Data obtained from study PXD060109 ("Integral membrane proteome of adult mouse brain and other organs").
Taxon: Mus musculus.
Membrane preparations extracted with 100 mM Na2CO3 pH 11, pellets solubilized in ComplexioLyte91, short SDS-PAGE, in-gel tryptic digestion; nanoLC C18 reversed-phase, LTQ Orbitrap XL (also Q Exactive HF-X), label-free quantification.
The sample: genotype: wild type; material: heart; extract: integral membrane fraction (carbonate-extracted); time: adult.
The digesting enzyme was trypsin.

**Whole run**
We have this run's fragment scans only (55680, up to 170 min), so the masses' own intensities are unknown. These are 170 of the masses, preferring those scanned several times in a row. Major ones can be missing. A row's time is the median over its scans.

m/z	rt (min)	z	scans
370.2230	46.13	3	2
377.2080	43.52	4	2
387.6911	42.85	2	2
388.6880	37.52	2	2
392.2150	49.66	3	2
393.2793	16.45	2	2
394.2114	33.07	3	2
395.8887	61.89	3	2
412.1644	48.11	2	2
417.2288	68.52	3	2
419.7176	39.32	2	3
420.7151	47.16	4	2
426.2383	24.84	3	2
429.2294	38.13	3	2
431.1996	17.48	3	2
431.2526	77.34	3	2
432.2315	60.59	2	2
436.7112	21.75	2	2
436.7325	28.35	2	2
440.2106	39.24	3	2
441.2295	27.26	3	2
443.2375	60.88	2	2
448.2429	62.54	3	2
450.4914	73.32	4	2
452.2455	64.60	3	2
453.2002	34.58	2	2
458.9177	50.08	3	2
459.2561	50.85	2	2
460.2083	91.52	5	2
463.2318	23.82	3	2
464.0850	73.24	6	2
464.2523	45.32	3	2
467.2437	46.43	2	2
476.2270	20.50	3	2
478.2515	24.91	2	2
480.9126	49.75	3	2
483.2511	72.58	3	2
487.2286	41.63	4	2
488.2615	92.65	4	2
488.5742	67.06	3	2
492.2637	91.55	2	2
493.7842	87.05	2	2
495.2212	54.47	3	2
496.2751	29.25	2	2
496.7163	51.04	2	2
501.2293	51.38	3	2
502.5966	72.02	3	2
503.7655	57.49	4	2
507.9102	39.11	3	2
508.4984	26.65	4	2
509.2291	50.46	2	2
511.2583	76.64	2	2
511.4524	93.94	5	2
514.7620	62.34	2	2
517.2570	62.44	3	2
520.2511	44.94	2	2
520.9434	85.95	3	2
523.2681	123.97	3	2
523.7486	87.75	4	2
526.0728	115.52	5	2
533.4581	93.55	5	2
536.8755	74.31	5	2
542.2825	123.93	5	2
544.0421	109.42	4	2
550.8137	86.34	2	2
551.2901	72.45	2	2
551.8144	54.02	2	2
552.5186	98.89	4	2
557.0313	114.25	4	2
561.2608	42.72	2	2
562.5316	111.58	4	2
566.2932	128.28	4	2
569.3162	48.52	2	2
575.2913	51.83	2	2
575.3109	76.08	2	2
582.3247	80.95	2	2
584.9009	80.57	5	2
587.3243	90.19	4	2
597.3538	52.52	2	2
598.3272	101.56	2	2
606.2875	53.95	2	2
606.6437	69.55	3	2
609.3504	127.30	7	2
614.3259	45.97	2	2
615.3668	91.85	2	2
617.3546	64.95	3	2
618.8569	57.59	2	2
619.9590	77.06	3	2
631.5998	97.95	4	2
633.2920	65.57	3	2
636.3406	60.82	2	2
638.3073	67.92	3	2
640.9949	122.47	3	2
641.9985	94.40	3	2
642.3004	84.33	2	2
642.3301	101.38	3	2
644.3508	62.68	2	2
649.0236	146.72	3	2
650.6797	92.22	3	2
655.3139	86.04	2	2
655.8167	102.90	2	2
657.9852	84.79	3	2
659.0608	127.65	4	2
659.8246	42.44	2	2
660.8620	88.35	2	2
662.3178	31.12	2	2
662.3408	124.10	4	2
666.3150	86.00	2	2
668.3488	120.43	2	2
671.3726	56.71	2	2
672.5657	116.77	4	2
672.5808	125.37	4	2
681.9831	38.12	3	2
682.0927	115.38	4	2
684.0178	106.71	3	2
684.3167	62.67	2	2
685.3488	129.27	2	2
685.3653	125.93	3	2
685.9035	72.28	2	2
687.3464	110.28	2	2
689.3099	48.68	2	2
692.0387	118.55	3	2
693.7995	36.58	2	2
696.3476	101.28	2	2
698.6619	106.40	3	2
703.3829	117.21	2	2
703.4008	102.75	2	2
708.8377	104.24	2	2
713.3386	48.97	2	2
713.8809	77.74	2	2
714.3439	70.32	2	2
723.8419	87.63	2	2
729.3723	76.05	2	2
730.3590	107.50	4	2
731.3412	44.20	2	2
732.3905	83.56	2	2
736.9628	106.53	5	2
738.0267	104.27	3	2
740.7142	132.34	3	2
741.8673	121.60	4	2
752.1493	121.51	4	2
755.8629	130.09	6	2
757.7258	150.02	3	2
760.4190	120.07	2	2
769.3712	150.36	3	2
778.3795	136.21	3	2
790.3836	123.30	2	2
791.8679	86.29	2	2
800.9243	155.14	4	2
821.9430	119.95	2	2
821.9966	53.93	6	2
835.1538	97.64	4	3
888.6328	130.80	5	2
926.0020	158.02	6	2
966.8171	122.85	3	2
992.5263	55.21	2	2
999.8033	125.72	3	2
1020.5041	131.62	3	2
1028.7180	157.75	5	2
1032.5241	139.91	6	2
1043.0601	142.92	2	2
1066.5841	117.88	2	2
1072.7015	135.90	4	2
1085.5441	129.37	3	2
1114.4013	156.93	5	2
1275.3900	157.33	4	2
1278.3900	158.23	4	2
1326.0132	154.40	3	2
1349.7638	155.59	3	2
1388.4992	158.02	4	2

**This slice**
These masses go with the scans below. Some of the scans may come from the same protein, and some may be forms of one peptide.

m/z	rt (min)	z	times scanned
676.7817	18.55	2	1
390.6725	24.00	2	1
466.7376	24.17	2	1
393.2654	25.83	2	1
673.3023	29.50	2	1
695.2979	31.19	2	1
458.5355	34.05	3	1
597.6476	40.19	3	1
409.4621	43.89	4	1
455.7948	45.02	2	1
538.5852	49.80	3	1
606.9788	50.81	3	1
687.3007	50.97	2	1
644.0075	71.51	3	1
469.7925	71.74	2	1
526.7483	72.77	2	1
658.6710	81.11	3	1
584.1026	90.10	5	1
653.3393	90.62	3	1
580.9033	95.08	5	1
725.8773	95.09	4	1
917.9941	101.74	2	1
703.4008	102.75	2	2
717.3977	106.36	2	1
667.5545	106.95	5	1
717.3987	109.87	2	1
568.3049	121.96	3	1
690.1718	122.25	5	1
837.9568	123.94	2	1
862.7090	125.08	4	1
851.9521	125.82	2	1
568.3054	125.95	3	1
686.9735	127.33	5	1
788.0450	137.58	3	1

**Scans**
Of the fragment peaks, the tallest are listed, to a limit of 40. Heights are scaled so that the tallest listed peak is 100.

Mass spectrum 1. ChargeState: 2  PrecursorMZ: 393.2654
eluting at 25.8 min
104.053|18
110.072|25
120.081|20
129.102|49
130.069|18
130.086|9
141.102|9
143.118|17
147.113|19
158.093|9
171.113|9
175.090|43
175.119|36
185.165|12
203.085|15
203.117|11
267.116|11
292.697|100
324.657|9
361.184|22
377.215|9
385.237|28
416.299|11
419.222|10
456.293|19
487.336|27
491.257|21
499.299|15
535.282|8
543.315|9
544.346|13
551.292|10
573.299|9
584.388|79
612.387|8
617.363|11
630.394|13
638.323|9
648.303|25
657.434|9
Candidate: KLLAAAAK
ID confidence: uncertain
Next best: KLQIGVK (outside chance); KLGIQVK (outside chance); KLNIIGK (outside chance)
Protein: Protein SERAC1 (Serac1, Q3U213), if the peptide is right
Marked peaks for the first candidate: y1-H2O 129.102; y1-NH3 130.086; y1 147.113; y6 544.346; y7 657.434

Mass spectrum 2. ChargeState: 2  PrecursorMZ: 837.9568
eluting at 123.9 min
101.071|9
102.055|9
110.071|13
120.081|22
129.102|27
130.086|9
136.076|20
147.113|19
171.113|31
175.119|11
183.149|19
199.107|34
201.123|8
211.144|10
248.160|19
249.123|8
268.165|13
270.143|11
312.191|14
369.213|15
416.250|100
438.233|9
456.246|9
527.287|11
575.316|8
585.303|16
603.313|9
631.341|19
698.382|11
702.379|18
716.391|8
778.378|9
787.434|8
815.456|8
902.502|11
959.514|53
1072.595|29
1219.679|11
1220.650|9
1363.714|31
Candidate: TPIGSFLGSLASQPATK
ID confidence: secure
Protein: Acetyl-CoA acetyltransferase, mitochondrial (Acat1, Q8QZT1)
Marked peaks: imm. Q 101.071; imm. F 120.081; y1-H2O 129.102; y1-NH3 130.086; y1 147.113; a2 171.113; internal-PI-CO 183.149; b2 199.107; internal-SL 201.123; internal-PI 211.144; y2 248.160; internal-PIG 268.165; internal-PAT 270.143; b3 312.191; b4 369.213; y4 416.250; b5-H2O 438.233; b5 456.246; y5-NH3 527.287; a6 575.316; b6-H2O 585.303; b6 603.313; y6 631.341; b7-H2O 698.382; y7 702.379; b7 716.391; y16²⁺ 787.434; y8 815.456; y9 902.502; y10 959.514; y11 1072.595; y12 1219.679; y14 1363.714

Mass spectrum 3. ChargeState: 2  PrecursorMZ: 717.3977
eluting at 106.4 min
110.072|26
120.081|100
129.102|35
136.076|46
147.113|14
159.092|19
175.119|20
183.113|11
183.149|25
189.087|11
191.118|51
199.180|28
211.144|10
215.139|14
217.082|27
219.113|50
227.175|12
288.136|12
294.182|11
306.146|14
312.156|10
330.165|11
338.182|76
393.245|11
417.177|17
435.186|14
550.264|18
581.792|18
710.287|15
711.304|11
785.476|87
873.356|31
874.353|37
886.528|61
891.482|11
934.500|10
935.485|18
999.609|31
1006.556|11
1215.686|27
Candidate: FASEITPITIS[Formyl]VK
ID confidence: uncertain
Next best: FASEITPIT[Formyl]ISVK (outside chance)
Protein: Acetyl-CoA acetyltransferase, mitochondrial (Acat1, Q8QZT1)
Marked peaks for the first candidate: imm. F 120.081; y1-H2O 129.102; y1 147.113; internal-PI-CO 183.149; internal-SE-CO 189.087; a2 191.118; internal-PI 211.144; internal-IT 215.139; internal-SE 217.082; b2 219.113; b3-H2O 288.136; b3 306.146; internal-SEI-H2O 312.156; internal-SEI 330.165; y7²⁺ 393.245; b4-H2O 417.177; b4 435.186; y7 785.476; y8 886.528; y9 999.609; y11 1215.686

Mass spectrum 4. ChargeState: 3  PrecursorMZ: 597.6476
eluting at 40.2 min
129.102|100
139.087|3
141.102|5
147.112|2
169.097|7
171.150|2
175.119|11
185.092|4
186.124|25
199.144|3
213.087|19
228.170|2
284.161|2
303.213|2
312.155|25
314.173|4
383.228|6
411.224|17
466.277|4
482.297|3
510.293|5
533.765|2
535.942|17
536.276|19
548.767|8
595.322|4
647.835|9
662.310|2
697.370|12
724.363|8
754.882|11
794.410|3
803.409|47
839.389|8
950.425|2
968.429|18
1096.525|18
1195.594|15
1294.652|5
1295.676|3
Candidate: GKPDVVVKEDEEYKR
ID confidence: secure
Protein: Acetyl-CoA acetyltransferase, mitochondrial (Acat1, Q8QZT1)
Marked peaks: b2-NH3 169.097; internal-VV-CO 171.150; y1 175.119; internal-PD-CO 185.092; b2 186.124; internal-VV 199.144; internal-PD 213.087; internal-VK 228.170; y2 303.213; internal-PDV 312.155; internal-DVV 314.173; internal-PDVV 411.224; y3 466.277; internal-PDVVV 510.293; y13³⁺ 535.942; y13³⁺ 13C 536.276; y8²⁺ 548.767; y4 595.322; y10²⁺ 647.835; y11²⁺ 697.370; y5 724.363; y12²⁺ 754.882; y13-H2O²⁺ 794.410; y13²⁺ 803.409; y6 839.389; y7-H2O 950.425; y7 968.429; y8 1096.525; y9 1195.594; y10 1294.652

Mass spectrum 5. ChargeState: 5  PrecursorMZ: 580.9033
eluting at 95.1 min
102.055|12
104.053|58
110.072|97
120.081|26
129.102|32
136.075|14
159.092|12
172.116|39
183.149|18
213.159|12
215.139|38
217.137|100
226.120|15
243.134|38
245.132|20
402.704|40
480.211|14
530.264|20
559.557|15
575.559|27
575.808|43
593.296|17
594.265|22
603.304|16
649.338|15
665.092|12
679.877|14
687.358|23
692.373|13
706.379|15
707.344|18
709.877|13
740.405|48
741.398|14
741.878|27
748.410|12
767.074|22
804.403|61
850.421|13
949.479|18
Candidate: MLEIDPQKVNIHGGAVSLGHPIGM[Oxidation]SGAR
ID confidence: probable
Protein: Acetyl-CoA acetyltransferase, mitochondrial (Acat1, Q8QZT1)
Marked peaks: imm. E 102.055; imm. M 104.053; imm. H 110.072; internal-LE-CO 215.139; a2 217.137; internal-PQ 226.120; internal-LE 243.134; b2 245.132; y8²⁺ 402.704; y6-CH4SO 530.264; y6 594.265; y13²⁺ 649.338; y7 707.344; b12²⁺ 709.877; y8-CH4SO 740.405; y16²⁺ 741.878; y23³⁺ 767.074; y8 804.403

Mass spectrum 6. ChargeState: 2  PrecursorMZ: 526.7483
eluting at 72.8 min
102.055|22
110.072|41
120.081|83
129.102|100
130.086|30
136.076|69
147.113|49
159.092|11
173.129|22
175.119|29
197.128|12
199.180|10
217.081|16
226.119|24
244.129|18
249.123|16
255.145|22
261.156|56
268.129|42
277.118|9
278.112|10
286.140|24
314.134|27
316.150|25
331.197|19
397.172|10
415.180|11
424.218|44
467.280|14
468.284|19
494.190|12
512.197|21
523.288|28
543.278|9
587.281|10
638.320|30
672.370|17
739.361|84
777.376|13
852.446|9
Candidate: [Formyl]-DGLTDVYNK
ID confidence: probable
Protein: Acetyl-CoA acetyltransferase, mitochondrial (Acat1, Q8QZT1)
Marked peaks: y1-H2O 129.102; y1-NH3 130.086; imm. Y 136.076; y1 147.113; internal-TD 217.081; y2-NH3 244.129; y2 261.156; internal-YN 278.112; a3 286.140; b3 314.134; internal-TDV 316.150; b4-H2O 397.172; b4 415.180; y3 424.218; b5-H2O 512.197; y4 523.288; y6 739.361; y7 852.446

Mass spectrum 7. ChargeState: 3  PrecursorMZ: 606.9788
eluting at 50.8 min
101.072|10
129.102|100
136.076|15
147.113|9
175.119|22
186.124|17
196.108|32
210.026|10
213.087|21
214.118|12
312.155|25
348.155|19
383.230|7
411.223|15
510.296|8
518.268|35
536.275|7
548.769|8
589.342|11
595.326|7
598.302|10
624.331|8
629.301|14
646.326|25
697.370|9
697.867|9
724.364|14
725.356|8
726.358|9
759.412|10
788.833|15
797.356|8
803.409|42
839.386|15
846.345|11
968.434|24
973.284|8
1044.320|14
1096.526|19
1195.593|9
Candidate: [Formyl]-GKPDVVVKEDEEYKR
ID confidence: uncertain
Next best: GK[Formyl]PDVVVKEDEEYKR (uncertain)
Protein: Acetyl-CoA acetyltransferase, mitochondrial (Acat1, Q8QZT1)
Marked peaks for the first candidate: imm. Y 136.076; y1 175.119; a2 186.124; b2-H2O 196.108; b2 214.118; internal-PDV 312.155; internal-PDVV 411.223; internal-PDVVV 510.296; y8²⁺ 548.769; y4 595.326; y9²⁺ 598.302; b6 624.331; y11²⁺ 697.370; y11²⁺ 13C 697.867; y5 724.364; y13²⁺ 803.409; y6 839.386; y7 968.434; y8 1096.526; y9 1195.593

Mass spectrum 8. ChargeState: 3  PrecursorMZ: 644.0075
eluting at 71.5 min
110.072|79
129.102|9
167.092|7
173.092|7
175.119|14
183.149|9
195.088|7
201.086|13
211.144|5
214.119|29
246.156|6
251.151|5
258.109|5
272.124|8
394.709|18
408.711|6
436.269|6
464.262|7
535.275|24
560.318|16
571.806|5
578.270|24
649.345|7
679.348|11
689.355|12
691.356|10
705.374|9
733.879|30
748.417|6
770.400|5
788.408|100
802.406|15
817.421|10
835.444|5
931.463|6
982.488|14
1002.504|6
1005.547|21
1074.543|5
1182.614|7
Candidate: VNIHGGAVSLGHPIGMSGAR
ID confidence: secure
Protein: Acetyl-CoA acetyltransferase, mitochondrial (Acat1, Q8QZT1)
Marked peaks: imm. H 110.072; internal-HG-CO 167.092; y1 175.119; internal-PI-CO 183.149; internal-HG 195.088; internal-PI 211.144; b2 214.119; y2 246.156; internal-IH 251.151; y8²⁺ 394.709; a4 436.269; b4 464.262; y17³⁺ 535.275; b12²⁺ 571.806; y6 578.270; b7 649.345; y7 691.356; y16²⁺ 733.879; b8 748.417; y8-H2O 770.400; y8 788.408; y17²⁺ 802.406; b9-H2O 817.421; b9 835.444; y10 982.488; b11 1005.547; y12 1182.614
Probably co-isolated: AEAAEQAALAANQESNIAR (3+, m/z 643.32): b2 201.086; b3 272.124; y5 560.318; y6 689.355; y8 931.463

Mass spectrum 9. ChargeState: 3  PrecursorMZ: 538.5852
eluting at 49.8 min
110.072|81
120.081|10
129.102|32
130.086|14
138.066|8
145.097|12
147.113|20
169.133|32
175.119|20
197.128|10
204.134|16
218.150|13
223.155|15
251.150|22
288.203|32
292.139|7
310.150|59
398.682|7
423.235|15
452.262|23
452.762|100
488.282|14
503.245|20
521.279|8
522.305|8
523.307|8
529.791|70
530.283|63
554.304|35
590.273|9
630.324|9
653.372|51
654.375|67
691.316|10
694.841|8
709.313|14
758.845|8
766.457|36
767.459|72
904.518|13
Candidate: PVC[Carbamidomethyl]GLHC[Carbamidomethyl]VTSPSDGK
ID confidence: probable
Protein: Phosphatidylserine decarboxylase proenzyme, mitochondrial (Pisd, Q8BSF4)
Marked peaks: imm. H 110.072; y1-H2O 129.102; y1-NH3 130.086; y1 147.113; a2 169.133; b2 197.128; y2 204.134; y5 503.245; y6 590.273; y13²⁺ 709.313; y14²⁺ 758.845

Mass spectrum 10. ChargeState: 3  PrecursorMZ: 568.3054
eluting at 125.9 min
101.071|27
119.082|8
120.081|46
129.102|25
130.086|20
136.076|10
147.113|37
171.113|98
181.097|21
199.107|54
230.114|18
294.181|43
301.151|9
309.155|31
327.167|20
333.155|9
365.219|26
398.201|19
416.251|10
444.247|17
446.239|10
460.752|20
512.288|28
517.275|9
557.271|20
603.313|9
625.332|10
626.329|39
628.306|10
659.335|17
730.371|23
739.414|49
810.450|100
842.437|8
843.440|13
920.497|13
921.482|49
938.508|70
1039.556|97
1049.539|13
Candidate: TPIGSFLGSLASQPAT[Formyl]K
ID confidence: outside chance
Next best: TPIGSFLGSLAS[Formyl]QPATK (outside chance)
Protein: Acetyl-CoA acetyltransferase, mitochondrial (Acat1, Q8QZT1), if the peptide is right
Marked peaks for the first candidate: imm. Q 101.071; imm. F 120.081; y1-H2O 129.102; y1-NH3 130.086; y1 147.113; a2 171.113; b2-H2O 181.097; b2 199.107; b3-H2O 294.181; y4 444.247; b6 603.313; y6 659.335; y7 730.371; b9-H2O 842.437

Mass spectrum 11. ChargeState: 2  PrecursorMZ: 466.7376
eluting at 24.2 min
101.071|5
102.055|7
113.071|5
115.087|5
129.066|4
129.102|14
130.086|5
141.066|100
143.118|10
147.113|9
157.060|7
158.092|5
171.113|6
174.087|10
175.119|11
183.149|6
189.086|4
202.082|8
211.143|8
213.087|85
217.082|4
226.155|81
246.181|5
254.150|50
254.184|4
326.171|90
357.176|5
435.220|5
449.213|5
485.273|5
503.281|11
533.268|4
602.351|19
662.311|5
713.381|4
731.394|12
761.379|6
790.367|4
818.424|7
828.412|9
Candidate: NSEVEQVK
ID confidence: probable
Protein: Phosphatidylserine decarboxylase proenzyme, mitochondrial (Pisd, Q8BSF4)
Marked peaks: imm. Q 101.071; imm. E 102.055; y1-H2O 129.102; y1-NH3 130.086; y1 147.113; a2 174.087; b2 202.082; y2 246.181; y4-H2O 485.273; y4 503.281; y5 602.351; y6-H2O 713.381; y6 731.394; y7 818.424

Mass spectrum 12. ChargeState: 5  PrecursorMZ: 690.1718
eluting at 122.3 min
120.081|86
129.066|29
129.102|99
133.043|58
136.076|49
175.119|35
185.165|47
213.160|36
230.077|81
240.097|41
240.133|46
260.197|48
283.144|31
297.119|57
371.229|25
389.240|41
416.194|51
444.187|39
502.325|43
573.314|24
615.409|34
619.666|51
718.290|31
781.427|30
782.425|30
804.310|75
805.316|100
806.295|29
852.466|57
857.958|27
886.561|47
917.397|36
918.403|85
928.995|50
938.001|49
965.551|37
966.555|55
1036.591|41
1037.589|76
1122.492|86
Candidate: IVVHM[Oxidation]AHALKPGEFGLASIC[Carbamidomethyl]NGGGGASALLIEKL
ID confidence: uncertain
Protein: Acetyl-CoA acetyltransferase, mitochondrial (Acat1, Q8QZT1), if the peptide is right
Marked peaks: imm. F 120.081; imm. C(cam) 133.043; a2 185.165; b2 213.160; y2 260.197; y3-H2O 371.229; y3 389.240; y4 502.325; y5 615.409; y8 886.561; b18-H2O²⁺ 928.995; b18²⁺ 938.001

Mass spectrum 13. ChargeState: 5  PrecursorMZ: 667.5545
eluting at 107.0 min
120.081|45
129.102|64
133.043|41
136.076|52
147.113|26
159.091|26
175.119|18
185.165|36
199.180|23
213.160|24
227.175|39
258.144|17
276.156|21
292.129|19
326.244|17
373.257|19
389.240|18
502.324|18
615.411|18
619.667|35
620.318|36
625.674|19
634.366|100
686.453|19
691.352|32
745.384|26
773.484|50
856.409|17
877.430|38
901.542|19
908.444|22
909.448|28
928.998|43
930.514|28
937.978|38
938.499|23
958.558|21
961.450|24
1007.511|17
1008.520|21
Candidate: IVVHM[Oxidation]AHALKPGEFGLASIC[Carbamidomethyl]NGGGGASALLIEK
ID confidence: probable
Protein: Acetyl-CoA acetyltransferase, mitochondrial (Acat1, Q8QZT1)
Marked peaks: imm. F 120.081; y1-H2O 129.102; imm. C(cam) 133.043; y1 147.113; a2 185.165; b2 213.160; y2-H2O 258.144; y2 276.156; y3 389.240; y4 502.324; y5 615.411; b18³⁺ 625.674; y6 686.453; y7 773.484; y9 901.542; b18-H2O²⁺ 928.998; y10 958.558

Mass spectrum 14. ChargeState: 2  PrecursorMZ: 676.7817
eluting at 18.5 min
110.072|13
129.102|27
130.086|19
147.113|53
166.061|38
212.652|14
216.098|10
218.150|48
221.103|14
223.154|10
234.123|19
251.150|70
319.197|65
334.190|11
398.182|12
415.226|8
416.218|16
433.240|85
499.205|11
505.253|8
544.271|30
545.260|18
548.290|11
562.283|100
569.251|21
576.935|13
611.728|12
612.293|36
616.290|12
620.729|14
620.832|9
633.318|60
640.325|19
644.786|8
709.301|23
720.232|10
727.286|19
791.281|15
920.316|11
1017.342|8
Candidate: IHM[Oxidation]GNC[Trioxidation]AENTAK
ID confidence: probable
Protein: Acetyl-CoA acetyltransferase, mitochondrial (Acat1, Q8QZT1)
Marked peaks: imm. H 110.072; y1-H2O 129.102; y1-NH3 130.086; y1 147.113; internal-NT 216.098; y2 218.150; a2 223.154; b2 251.150; y3 319.197; b3-CH4SO 334.190; b3 398.182; y4-H2O 415.226; y4-NH3 416.218; y4 433.240; b5-CH4SO 505.253; y5-H2O 544.271; y5-NH3 545.260; y5 562.283; b5 569.251; y11-NH3²⁺ 611.728; y6-NH3 616.290; y6 633.318; precursor-CH4SO²⁺ 644.786; b7-CH4SO 727.286; b7 791.281; b8 920.316; b9-NH3 1017.342

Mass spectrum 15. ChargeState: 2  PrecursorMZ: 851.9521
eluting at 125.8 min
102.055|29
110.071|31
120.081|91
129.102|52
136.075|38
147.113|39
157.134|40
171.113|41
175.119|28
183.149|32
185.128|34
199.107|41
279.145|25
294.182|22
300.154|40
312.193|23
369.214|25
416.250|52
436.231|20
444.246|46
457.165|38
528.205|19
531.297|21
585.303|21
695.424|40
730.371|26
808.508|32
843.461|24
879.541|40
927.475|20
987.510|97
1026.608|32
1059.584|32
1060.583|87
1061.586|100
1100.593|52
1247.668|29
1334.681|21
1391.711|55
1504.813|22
Compared with scan 2, this peptide measures about 27.99 Da heavier. Shared peaks include that scan's b2, b3, b4, y1 and y4. Moved by the same mass: scan 2's y7 to 730.371, y8 to 843.461, y10 to 987.510, y11 to 1100.593, y12 to 1247.668.
Candidate: TPIGSFLGSLAS[Formyl]QPATK
ID confidence: uncertain
Next best: TPIGSFLGSLASQPAT[Formyl]K (outside chance)
Protein: Acetyl-CoA acetyltransferase, mitochondrial (Acat1, Q8QZT1)
Marked peaks for the first candidate: imm. F 120.081; y1-H2O 129.102; y1 147.113; internal-LA-CO 157.134; a2 171.113; internal-LA 185.128; b2 199.107; b3-H2O 294.182; internal-LAS[Formyl] 300.154; b3 312.193; b4 369.214; y4 416.250; b6-H2O 585.303; y7 730.371; y8 843.461; y10 987.510; y11 1100.593; y12 1247.668; y13 1334.681; y14 1391.711; y15 1504.813

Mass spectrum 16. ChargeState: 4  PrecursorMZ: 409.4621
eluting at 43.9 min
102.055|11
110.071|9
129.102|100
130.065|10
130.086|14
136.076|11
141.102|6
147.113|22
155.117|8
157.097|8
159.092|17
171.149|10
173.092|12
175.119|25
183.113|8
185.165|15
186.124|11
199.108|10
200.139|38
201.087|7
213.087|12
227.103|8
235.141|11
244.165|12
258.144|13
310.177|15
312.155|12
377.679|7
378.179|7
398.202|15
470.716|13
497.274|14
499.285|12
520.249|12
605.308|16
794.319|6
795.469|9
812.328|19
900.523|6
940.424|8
Relative to scan 4, this peptide measures about 156.10 Da lighter. Shared peaks include that scan's b2. Shifted by that mass, divided by the ion's charge: that scan's y2 to 147.113 (y1 here), y3 to 310.177 (y2 here), y7 to 812.328 (y6 here), y8 to 940.424 (y7 here), y8²⁺ to 470.716 (y7²⁺ here).
Candidate: GKPDVVVKEDEEYK
ID confidence: secure
Protein: Acetyl-CoA acetyltransferase, mitochondrial (Acat1, Q8QZT1)
Marked peaks: imm. E 102.055; y1-H2O 129.102; y1-NH3 130.086; imm. Y 136.076; y1 147.113; b2 186.124; y2 310.177; internal-PDV 312.155; b4 398.202; y7²⁺ 470.716; b5 497.274; y8²⁺ 520.249; y6-H2O 794.319; y6 812.328; y7 940.424

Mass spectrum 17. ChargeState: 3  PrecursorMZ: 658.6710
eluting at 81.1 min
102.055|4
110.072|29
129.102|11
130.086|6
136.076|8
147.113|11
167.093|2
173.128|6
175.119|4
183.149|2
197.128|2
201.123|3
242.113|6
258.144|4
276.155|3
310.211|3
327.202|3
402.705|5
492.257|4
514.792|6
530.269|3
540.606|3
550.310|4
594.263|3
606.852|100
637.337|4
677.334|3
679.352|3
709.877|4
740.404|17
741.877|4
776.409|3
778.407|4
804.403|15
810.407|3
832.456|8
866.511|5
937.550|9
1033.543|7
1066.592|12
Candidate: [Formyl]-VNIHGGAVSLGHPIGM[Oxidation]SGAR
ID confidence: outside chance
Protein: Acetyl-CoA acetyltransferase, mitochondrial (Acat1, Q8QZT1), if the peptide is right
Marked peaks: imm. H 110.072; y1 175.119; b2 242.113; internal-AVS 258.144; a3 327.202; y8²⁺ 402.705; b4 492.257; y6-CH4SO 530.269; y17³⁺ 540.606; y6 594.263; precursor-CH4SO³⁺ 637.337; b7 677.334; y16-CH4SO²⁺ 709.877; y8-CH4SO 740.404; y16²⁺ 741.877; b8 776.409; y17-CH4SO²⁺ 778.407; y8 804.403; y17²⁺ 810.407; b11 1033.543

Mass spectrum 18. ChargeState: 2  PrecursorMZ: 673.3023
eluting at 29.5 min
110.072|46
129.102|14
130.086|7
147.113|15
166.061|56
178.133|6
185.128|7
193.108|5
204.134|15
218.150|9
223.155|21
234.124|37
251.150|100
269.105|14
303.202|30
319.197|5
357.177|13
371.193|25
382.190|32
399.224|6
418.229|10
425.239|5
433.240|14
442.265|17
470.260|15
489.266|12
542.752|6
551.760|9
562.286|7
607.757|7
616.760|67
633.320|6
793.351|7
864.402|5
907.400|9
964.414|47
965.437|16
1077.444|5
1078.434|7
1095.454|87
Against scan 14, the neutral mass is about 6.96 Da lighter. The peaks in common include scan 14's b2, y1, y2, y3, y4, y5 and y6.
Candidate: IHMGNC[Carbamidomethyl]AENTAK
ID confidence: secure
Protein: Acetyl-CoA acetyltransferase, mitochondrial (Acat1, Q8QZT1)
Marked peaks: imm. H 110.072; y1-H2O 129.102; y1-NH3 130.086; y1 147.113; y2 218.150; a2 223.155; b2 251.150; internal-HM 269.105; y3 319.197; b3 382.190; y4 433.240; y5 562.286; y11-H2O²⁺ 607.757; y11²⁺ 616.760; y6 633.320; y7 793.351; y8 907.400; y9 964.414; y10-H2O 1077.444; y10-NH3 1078.434; y10 1095.454

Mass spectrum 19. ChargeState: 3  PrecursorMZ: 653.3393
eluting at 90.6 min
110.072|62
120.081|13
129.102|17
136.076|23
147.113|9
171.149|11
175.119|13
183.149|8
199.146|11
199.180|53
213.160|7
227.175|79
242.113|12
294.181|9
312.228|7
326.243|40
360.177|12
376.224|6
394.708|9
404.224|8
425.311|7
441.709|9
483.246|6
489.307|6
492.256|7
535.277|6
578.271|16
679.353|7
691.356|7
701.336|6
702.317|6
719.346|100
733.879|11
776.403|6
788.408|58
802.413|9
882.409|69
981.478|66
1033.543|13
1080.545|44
Candidate: [Formyl]-VNIHGGAVSLGHPIGMSGAR
ID confidence: outside chance
Protein: Acetyl-CoA acetyltransferase, mitochondrial (Acat1, Q8QZT1), if the peptide is right
Marked peaks: imm. H 110.072; y1 175.119; b2 242.113; y8²⁺ 394.708; b4 492.256; y17³⁺ 535.277; y6 578.271; y7 691.356; y16²⁺ 733.879; b8 776.403; y8 788.408; y17²⁺ 802.413; b11 1033.543

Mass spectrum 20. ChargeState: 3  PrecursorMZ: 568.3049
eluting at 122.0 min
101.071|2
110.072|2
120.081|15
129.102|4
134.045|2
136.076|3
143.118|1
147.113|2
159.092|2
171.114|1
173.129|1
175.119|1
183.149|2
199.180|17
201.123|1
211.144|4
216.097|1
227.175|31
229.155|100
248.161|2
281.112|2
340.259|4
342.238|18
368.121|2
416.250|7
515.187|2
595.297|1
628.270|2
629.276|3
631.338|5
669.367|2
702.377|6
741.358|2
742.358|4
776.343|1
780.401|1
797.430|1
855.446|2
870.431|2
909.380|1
Candidate: [Formyl]-TPIGSFLGSLASQPATK
ID confidence: outside chance
Next best: TPIGSFLGS[Formyl]LASQPATK (outside chance); TPIGS[Formyl]FLGSLASQPATK (outside chance)
Protein: Acetyl-CoA acetyltransferase, mitochondrial (Acat1, Q8QZT1), if the peptide is right
Marked peaks for the first candidate: imm. Q 101.071; imm. F 120.081; y1-H2O 129.102; y1 147.113; y2 248.161; y4 416.250; y6 631.338; y7 702.377; b9-H2O 870.431

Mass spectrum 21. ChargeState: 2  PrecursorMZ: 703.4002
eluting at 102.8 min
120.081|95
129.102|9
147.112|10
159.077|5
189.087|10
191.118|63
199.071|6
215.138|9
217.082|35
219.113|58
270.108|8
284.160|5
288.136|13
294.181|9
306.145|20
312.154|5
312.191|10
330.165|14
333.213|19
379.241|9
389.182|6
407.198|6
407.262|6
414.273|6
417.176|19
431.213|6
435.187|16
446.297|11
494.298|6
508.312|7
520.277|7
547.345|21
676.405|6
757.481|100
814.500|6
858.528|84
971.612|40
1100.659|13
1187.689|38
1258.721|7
Candidate: FASEITPITISVK
ID confidence: secure
Protein: Acetyl-CoA acetyltransferase, mitochondrial (Acat1, Q8QZT1)
Marked peaks: imm. F 120.081; y1-H2O 129.102; y1 147.112; internal-AS 159.077; internal-SE-CO 189.087; a2 191.118; internal-SE-H2O 199.071; internal-IT 215.138; internal-SE 217.082; b2 219.113; b3-H2O 288.136; internal-ITP-H2O 294.181; b3 306.145; internal-SEI-H2O 312.154; internal-ITP 312.191; internal-SEI 330.165; y3 333.213; y7²⁺ 379.241; b4-H2O 417.176; internal-SEIT 431.213; b4 435.187; y4 446.297; y5 547.345; y7 757.481; y8 858.528; y9 971.612; y10 1100.659; y11 1187.689; y12 1258.721

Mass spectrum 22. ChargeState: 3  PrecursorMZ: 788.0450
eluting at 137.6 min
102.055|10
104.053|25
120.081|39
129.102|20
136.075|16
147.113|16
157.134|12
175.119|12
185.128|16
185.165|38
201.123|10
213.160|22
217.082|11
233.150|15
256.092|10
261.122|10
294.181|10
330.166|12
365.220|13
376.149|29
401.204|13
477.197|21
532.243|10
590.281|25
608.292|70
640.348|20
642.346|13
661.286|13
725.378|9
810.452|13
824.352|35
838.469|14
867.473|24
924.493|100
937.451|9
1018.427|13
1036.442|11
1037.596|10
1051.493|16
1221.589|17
Candidate: IVDDC[Carbamidomethyl]GGAFTMGTIGGGIFQAFK
ID confidence: probable
Protein: Mitochondrial import inner membrane translocase subunit Tim17-A (Timm17a, Q9Z0V8)
Marked peaks: imm. M 104.053; imm. F 120.081; y1-H2O 129.102; y1 147.113; a2 185.165; b2 213.160; y2 294.181; y3 365.220; y5 640.348; y7 810.452; y8 867.473; y9 924.493; b10-H2O 1018.427; b10 1036.442

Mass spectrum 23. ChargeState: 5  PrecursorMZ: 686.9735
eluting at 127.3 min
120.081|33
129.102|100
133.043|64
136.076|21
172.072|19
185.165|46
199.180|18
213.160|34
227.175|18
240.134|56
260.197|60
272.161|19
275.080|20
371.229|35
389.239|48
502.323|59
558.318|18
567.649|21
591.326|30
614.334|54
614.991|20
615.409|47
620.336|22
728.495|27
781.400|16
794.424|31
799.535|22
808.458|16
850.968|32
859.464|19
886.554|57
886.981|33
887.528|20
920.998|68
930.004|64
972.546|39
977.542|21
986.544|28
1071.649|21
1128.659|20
Candidate: IVVHMAHALKPGEFGLASIC[Carbamidomethyl]NGGGGASALLIEKL
ID confidence: secure
Protein: Acetyl-CoA acetyltransferase, mitochondrial (Acat1, Q8QZT1)
Marked peaks: imm. F 120.081; imm. C(cam) 133.043; internal-NG 172.072; a2 185.165; internal-LL-CO 199.180; b2 213.160; internal-LL 227.175; y2 260.197; internal-LAS 272.161; internal-C[Carbamidomethyl]N 275.080; y3-H2O 371.229; y3 389.239; y4 502.323; b16³⁺ 567.649; b17³⁺ 591.326; y5 615.409; b18³⁺ 620.336; y6 728.495; b15²⁺ 794.424; y7 799.535; b16²⁺ 850.968; b8 859.464; y8 886.554; b18-H2O²⁺ 920.998; b18²⁺ 930.004; b9 972.546; b19-H2O²⁺ 977.542; b19²⁺ 986.544; y11 1071.649; y12 1128.659

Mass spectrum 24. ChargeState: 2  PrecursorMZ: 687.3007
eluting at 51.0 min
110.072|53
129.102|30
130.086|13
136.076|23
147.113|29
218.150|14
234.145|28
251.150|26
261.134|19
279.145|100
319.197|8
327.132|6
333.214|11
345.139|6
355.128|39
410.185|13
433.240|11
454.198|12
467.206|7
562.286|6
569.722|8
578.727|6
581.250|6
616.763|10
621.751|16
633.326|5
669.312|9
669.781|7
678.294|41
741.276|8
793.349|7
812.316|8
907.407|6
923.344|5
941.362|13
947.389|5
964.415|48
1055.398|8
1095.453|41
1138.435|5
Compared with scan 18, the neutral mass is about 28.00 Da heavier. Recurring here: scan 18's y3, y4, y5, y6, y7, y9, y10 and y11²⁺. Shifted by that mass: scan 18's b2 to 279.145, b3 to 410.185.
Candidate: [Formyl]-IHMGNC[Carbamidomethyl]AENTAK
ID confidence: probable
Protein: Acetyl-CoA acetyltransferase, mitochondrial (Acat1, Q8QZT1)
Marked peaks: imm. H 110.072; y1-H2O 129.102; y1-NH3 130.086; y1 147.113; y2 218.150; a2 251.150; b2-H2O 261.134; b2 279.145; y3 319.197; internal-ENT-H2O 327.132; internal-ENT 345.139; b3 410.185; y4 433.240; y8²⁺ 454.198; b4 467.206; y5 562.286; b10-H2O²⁺ 569.722; b10²⁺ 578.727; b5 581.250; y11²⁺ 616.763; y6 633.326; precursor-H2O²⁺ 678.294; b6 741.276; y7 793.349; b7 812.316; b8-H2O 923.344; b8 941.362; y9-NH3 947.389; y9 964.415; b9 1055.398; y10 1095.453; b10-H2O 1138.435

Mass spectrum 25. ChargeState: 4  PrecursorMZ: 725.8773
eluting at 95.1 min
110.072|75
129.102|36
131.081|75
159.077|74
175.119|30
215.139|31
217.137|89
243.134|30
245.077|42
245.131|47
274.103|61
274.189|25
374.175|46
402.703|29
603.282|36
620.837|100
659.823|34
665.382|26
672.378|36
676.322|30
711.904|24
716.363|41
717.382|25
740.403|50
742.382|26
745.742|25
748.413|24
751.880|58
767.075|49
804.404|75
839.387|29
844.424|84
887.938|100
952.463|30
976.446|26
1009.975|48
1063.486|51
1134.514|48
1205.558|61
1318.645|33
The same neutral mass as scan 5, in a different charge state and at about the same time. Shared peaks include scan 5's b2, y8, y8²⁺ and y23³⁺.
Candidate: MLEIDPQKVNIHGGAVSLGHPIGM[Oxidation]SGAR
ID confidence: uncertain
Protein: Acetyl-CoA acetyltransferase, mitochondrial (Acat1, Q8QZT1), if the peptide is right
Marked peaks: imm. H 110.072; y1 175.119; a2 217.137; b2 245.131; b3 374.175; y8²⁺ 402.703; y8-CH4SO 740.403; y23³⁺ 767.075; y8 804.404
Probably co-isolated: SADESGQALLAASHYASDEVR (3+, m/z 726.34): b2 159.077; b3 274.103; y2 274.189; y6 676.322; y7 839.387; y8 976.446; y9 1063.486; y10 1134.514; y11 1205.558; y12 1318.645

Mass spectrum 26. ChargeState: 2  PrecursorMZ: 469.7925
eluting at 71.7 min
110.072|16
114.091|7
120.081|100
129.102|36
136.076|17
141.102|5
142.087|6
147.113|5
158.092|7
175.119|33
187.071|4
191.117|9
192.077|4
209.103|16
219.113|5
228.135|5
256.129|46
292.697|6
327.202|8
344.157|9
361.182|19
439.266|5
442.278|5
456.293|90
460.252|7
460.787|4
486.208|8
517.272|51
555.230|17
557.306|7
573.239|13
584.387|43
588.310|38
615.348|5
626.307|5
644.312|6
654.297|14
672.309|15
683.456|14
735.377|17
Candidate: [Formyl]-LNVKPLAR
ID confidence: probable
Protein: Acetyl-CoA acetyltransferase, mitochondrial (Acat1, Q8QZT1)
Marked peaks: a1 114.091; b1 142.087; y1-NH3 158.092; y1 175.119; a2 228.135; b2 256.129; y5²⁺ 292.697; a3 327.202; y4-NH3 439.266; y4 456.293; precursor-H2O²⁺ 460.787; y5 584.387; y6 683.456

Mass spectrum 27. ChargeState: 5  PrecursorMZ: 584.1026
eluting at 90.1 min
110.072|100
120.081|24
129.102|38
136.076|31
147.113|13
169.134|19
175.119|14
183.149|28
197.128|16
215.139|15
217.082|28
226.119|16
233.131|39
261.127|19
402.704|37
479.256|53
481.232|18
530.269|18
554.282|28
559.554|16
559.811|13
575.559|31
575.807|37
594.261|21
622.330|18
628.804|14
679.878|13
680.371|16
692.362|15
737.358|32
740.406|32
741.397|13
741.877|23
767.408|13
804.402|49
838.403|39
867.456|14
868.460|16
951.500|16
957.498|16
Against scan 5, this peptide measures about 16.00 Da heavier. The peaks in common include that scan's y6, y8, y8²⁺ and y16²⁺. Moved by the same mass: that scan's b2 to 261.127.
Candidate: M[Oxidation]LEIDPQKVNIHGGAVSLGHPIGM[Oxidation]SGAR
ID confidence: uncertain
Protein: Acetyl-CoA acetyltransferase, mitochondrial (Acat1, Q8QZT1), if the peptide is right
Marked peaks: imm. H 110.072; y1 175.119; b2-CH4SO 197.128; a2 233.131; b2 261.127; y8²⁺ 402.704; y6-CH4SO 530.269; b5-CH4SO 554.282; y6 594.261; y8-CH4SO 740.406; y16²⁺ 741.877; y8 804.402; b18-NH3²⁺ 951.500

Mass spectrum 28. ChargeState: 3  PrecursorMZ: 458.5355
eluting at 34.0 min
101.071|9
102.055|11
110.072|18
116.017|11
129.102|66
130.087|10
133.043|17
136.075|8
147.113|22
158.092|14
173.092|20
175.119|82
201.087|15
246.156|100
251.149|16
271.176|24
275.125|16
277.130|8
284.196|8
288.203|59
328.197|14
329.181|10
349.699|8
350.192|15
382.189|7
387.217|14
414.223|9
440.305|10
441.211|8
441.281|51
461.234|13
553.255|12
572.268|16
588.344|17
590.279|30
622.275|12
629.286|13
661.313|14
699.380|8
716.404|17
Compared with scan 18, the neutral mass is about 27.99 Da heavier. Shared peaks include that scan's b2, b3 and y1. Shifted by that mass: scan 18's y4 to 461.234, y5 to 590.279, y6 to 661.313.
Candidate: IHMGNC[Carbamidomethyl]AENT[Formyl]AK
ID confidence: probable
Protein: Acetyl-CoA acetyltransferase, mitochondrial (Acat1, Q8QZT1)
Marked peaks: imm. E 102.055; imm. H 110.072; y1-H2O 129.102; y1-NH3 130.087; imm. C(cam) 133.043; y1 147.113; b2 251.149; b5²⁺ 277.130; y3-H2O 329.181; b3 382.189; y4 461.234; b5 553.255; y5-H2O 572.268; y5 590.279; y6 661.313

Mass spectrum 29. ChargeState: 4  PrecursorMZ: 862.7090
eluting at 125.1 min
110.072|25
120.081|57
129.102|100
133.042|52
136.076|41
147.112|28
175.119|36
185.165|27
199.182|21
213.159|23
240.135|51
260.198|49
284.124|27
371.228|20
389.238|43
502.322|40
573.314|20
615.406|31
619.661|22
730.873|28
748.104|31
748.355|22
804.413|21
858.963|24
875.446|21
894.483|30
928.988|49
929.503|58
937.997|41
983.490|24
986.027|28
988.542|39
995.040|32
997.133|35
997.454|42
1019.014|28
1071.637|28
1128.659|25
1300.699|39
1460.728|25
Compared with scan 23, the neutral mass is about 16.98 Da heavier. Shared peaks include that scan's b2, y2, y3, y4, y5, y11 and y12.
Candidate: IVVHM[Oxidation]AHALKPGEFGLASIC[Carbamidomethyl]N[Deamidated]GGGGASALLIEKL
ID confidence: favoured
Protein: Acetyl-CoA acetyltransferase, mitochondrial (Acat1, Q8QZT1), if the peptide is right
Marked peaks: imm. H 110.072; imm. F 120.081; imm. C(cam) 133.042; a2 185.165; b2 213.159; y2 260.198; internal-PGE 284.124; y3-H2O 371.228; y3 389.238; y4 502.322; y5 615.406; y15²⁺ 730.873; b7 804.413; b16²⁺ 858.963; b8 875.446; b17²⁺ 894.483; b18-H2O²⁺ 928.988; b18²⁺ 937.997; b19-NH3²⁺ 986.027; b9 988.542; y11 1071.637; y12 1128.659; y14 1300.699; y15 1460.728

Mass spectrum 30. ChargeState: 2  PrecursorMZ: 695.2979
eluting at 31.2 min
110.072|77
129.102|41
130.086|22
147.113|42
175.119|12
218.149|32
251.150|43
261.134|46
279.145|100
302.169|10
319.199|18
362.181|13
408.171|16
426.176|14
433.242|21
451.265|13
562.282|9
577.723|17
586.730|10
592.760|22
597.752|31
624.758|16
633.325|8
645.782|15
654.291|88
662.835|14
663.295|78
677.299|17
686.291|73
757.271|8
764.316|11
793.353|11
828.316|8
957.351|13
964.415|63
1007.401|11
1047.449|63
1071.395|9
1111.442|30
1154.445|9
Compared with scan 24, the neutral mass is about 15.99 Da heavier. Recurring here: that scan's y1, y2, y3, y4, y5, y6, y7 and y9. Shifted by that mass: scan 24's b3 to 426.176, b6 to 757.271, b7 to 828.316, b8 to 957.351, b9 to 1071.395.
Candidate: [Formyl]-IHM[Oxidation]GNC[Carbamidomethyl]AENTAK
ID confidence: probable
Protein: Acetyl-CoA acetyltransferase, mitochondrial (Acat1, Q8QZT1)
Marked peaks: imm. H 110.072; y1-H2O 129.102; y1-NH3 130.086; y1 147.113; y2 218.149; a2 251.150; b2-H2O 261.134; b2 279.145; y3-NH3 302.169; y3 319.199; b3-CH4SO 362.181; b3-H2O 408.171; b3 426.176; y4 433.242; y5 562.282; b10-H2O²⁺ 577.723; b10²⁺ 586.730; y11-CH4SO²⁺ 592.760; y11²⁺ 624.758; y6 633.325; precursor-CH4SO²⁺ 663.295; precursor-H2O²⁺ 686.291; b6 757.271; b7-CH4SO 764.316; y7 793.353; b7 828.316; b8 957.351; y9 964.415; b9-CH4SO 1007.401; y10-CH4SO 1047.449; b9 1071.395; y10 1111.442; b10-H2O 1154.445

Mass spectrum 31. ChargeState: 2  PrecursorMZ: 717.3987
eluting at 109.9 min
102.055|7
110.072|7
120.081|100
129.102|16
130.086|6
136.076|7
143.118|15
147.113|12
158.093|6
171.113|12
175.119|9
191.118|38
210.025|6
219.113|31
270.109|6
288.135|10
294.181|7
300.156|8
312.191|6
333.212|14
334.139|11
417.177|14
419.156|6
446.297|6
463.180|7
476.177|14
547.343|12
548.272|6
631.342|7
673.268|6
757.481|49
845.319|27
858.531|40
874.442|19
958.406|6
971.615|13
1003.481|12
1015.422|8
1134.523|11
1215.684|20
Compared with scan 21, the neutral mass is about 28.00 Da heavier. Shared peaks include that scan's b2, y1, y3, y4, y5, y7, y8 and y9. Moved by the same mass: scan 21's b3 to 334.139, b4 to 463.180, y11 to 1215.684.
Candidate: FAS[Formyl]EITPITISVK
ID confidence: probable
Protein: Acetyl-CoA acetyltransferase, mitochondrial (Acat1, Q8QZT1)
Marked peaks: imm. E 102.055; imm. F 120.081; y1-H2O 129.102; y1-NH3 130.086; y1 147.113; a2 191.118; b2 219.113; internal-ITP-H2O 294.181; internal-ITP 312.191; y3 333.212; b3 334.139; y4 446.297; b4 463.180; y5 547.343; y7 757.481; y8 858.531; y9 971.615; y11 1215.684

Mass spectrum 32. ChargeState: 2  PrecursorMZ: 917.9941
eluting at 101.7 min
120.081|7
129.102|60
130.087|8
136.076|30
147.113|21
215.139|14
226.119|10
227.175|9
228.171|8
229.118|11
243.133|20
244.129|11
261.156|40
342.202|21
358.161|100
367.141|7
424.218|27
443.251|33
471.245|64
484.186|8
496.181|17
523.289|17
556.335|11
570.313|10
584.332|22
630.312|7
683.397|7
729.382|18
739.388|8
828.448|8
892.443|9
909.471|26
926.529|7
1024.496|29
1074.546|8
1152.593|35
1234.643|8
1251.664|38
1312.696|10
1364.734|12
Compared with scan 6, the neutral mass is about 782.49 Da heavier. Recurring here: scan 6's y1, y2, y3 and y4.
Candidate: LEDLIVKDGLTDVYNK
ID confidence: secure
Protein: Acetyl-CoA acetyltransferase, mitochondrial (Acat1, Q8QZT1)
Marked peaks: y1-H2O 129.102; y1-NH3 130.087; imm. Y 136.076; y1 147.113; a2 215.139; internal-LI 227.175; internal-VK 228.171; internal-DL 229.118; b2 243.133; y2-NH3 244.129; y2 261.156; internal-DLI 342.202; b3 358.161; y3 424.218; a4 443.251; b4 471.245; y4 523.289; a5 556.335; b5 584.332; b6 683.397; y8-NH3 892.443; y8 909.471; b8 926.529; y9 1024.496; y10 1152.593; y11-NH3 1234.643; y11 1251.664; b12 1312.696; y12 1364.734

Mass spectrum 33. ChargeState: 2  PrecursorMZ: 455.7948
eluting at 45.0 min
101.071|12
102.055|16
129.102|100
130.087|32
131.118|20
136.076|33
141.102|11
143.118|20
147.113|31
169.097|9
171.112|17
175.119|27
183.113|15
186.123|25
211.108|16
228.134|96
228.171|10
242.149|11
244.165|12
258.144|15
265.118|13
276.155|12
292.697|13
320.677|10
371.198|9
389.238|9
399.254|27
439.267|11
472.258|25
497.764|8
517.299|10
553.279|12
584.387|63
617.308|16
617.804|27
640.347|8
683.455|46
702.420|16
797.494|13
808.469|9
Against scan 26, this peptide measures about 28.00 Da lighter. Shared peaks include scan 26's y1, y5, y5²⁺ and y6. Moved by the same mass: that scan's b2 to 228.134.
Candidate: LNVKPLAR
ID confidence: probable
Protein: Acetyl-CoA acetyltransferase, mitochondrial (Acat1, Q8QZT1)
Marked peaks: y1 175.119; b2-NH3 211.108; b2 228.134; y5²⁺ 292.697; y7²⁺ 399.254; y4-NH3 439.267; y5 584.387; y6 683.455; y7 797.494

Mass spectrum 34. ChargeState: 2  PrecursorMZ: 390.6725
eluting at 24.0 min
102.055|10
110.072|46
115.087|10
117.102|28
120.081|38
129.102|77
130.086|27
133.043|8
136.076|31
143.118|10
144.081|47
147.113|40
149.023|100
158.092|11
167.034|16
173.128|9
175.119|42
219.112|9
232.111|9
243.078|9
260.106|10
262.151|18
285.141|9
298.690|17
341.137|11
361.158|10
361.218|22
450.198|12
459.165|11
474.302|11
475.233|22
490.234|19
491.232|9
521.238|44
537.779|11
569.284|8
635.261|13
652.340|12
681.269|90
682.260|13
Candidate: VC[Carbamidomethyl]AS[Formyl]GMK
ID confidence: probable
Protein: Acetyl-CoA acetyltransferase, mitochondrial (Acat1, Q8QZT1)
Marked peaks: y1-H2O 129.102; y1-NH3 130.086; imm. C(cam) 133.043; y1 147.113; a2 232.111; b2 260.106; y6²⁺ 341.137; y4 450.198; y5 521.238; y6 681.269

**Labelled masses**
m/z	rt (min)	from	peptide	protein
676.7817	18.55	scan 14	IHM[Oxidation]GNC[Trioxidation]AENTAK	Acat1
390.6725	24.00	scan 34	VC[Carbamidomethyl]AS[Formyl]GMK	Acat1
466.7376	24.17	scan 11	NSEVEQVK	Pisd
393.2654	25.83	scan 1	KLLAAAAK (only a guess)	Serac1, if the peptide is right
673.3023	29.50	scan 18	IHMGNC[Carbamidomethyl]AENTAK	Acat1
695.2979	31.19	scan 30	[Formyl]-IHM[Oxidation]GNC[Carbamidomethyl]AENTAK	Acat1
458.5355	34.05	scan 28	IHMGNC[Carbamidomethyl]AENT[Formyl]AK	Acat1
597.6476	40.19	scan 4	GKPDVVVKEDEEYKR	Acat1
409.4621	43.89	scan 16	GKPDVVVKEDEEYK	Acat1
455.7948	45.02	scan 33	LNVKPLAR	Acat1
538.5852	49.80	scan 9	PVC[Carbamidomethyl]GLHC[Carbamidomethyl]VTSPSDGK	Pisd
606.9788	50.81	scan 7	[Formyl]-GKPDVVVKEDEEYKR (site uncertain)	Acat1
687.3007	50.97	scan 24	[Formyl]-IHMGNC[Carbamidomethyl]AENTAK	Acat1
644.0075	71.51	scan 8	VNIHGGAVSLGHPIGMSGAR	Acat1
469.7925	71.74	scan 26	[Formyl]-LNVKPLAR	Acat1
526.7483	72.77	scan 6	[Formyl]-DGLTDVYNK	Acat1
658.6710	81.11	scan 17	[Formyl]-VNIHGGAVSLGHPIGM[Oxidation]SGAR (only a guess)	Acat1, if the peptide is right
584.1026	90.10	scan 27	M[Oxidation]LEIDPQKVNIHGGAVSLGHPIGM[Oxidation]SGAR (uncertain)	Acat1, if the peptide is right
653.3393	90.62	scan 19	[Formyl]-VNIHGGAVSLGHPIGMSGAR (only a guess)	Acat1, if the peptide is right
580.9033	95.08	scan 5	MLEIDPQKVNIHGGAVSLGHPIGM[Oxidation]SGAR	Acat1
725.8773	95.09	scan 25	MLEIDPQKVNIHGGAVSLGHPIGM[Oxidation]SGAR (uncertain)	Acat1, if the peptide is right
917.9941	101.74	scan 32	LEDLIVKDGLTDVYNK	Acat1
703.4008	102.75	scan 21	FASEITPITISVK	Acat1
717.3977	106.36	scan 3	FASEITPITIS[Formyl]VK (site uncertain)	Acat1
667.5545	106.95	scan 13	IVVHM[Oxidation]AHALKPGEFGLASIC[Carbamidomethyl]NGGGGASALLIEK	Acat1
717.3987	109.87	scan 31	FAS[Formyl]EITPITISVK	Acat1
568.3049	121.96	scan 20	[Formyl]-TPIGSFLGSLASQPATK (only a guess)	Acat1, if the peptide is right
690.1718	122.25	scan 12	IVVHM[Oxidation]AHALKPGEFGLASIC[Carbamidomethyl]NGGGGASALLIEKL (uncertain)	Acat1, if the peptide is right
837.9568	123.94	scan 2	TPIGSFLGSLASQPATK	Acat1
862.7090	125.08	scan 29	IVVHM[Oxidation]AHALKPGEFGLASIC[Carbamidomethyl]N[Deamidated]GGGGASALLIEKL (uncertain)	Acat1, if the peptide is right
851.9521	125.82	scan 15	TPIGSFLGSLAS[Formyl]QPATK (site uncertain)	Acat1
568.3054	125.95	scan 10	TPIGSFLGSLASQPAT[Formyl]K (only a guess)	Acat1, if the peptide is right
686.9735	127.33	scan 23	IVVHMAHALKPGEFGLASIC[Carbamidomethyl]NGGGGASALLIEKL	Acat1
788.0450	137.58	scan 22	IVDDC[Carbamidomethyl]GGAFTMGTIGGGIFQAFK	Timm17a

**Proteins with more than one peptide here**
- Scans 2, 3, 4, 5, 6, 7, 8, 13, 14, 15, 16, 18, 21, 23, 24, 26, 28, 30, 31, 32, 33 and 34: 13 peptides of Acetyl-CoA acetyltransferase, mitochondrial (Acat1, Q8QZT1). These scans cover residues 47-63, 122-128, 172-199, 228-255, 301-308 and 363-424 of its 424 residues. Scans 10, 12, 17, 19, 20, 25, 27 and 29 may belong here too.
- Scans 9 and 11: 2 peptides of Phosphatidylserine decarboxylase proenzyme, mitochondrial (Pisd, Q8BSF4). These scans cover residues 176-190 and 199-206 of its 406 residues.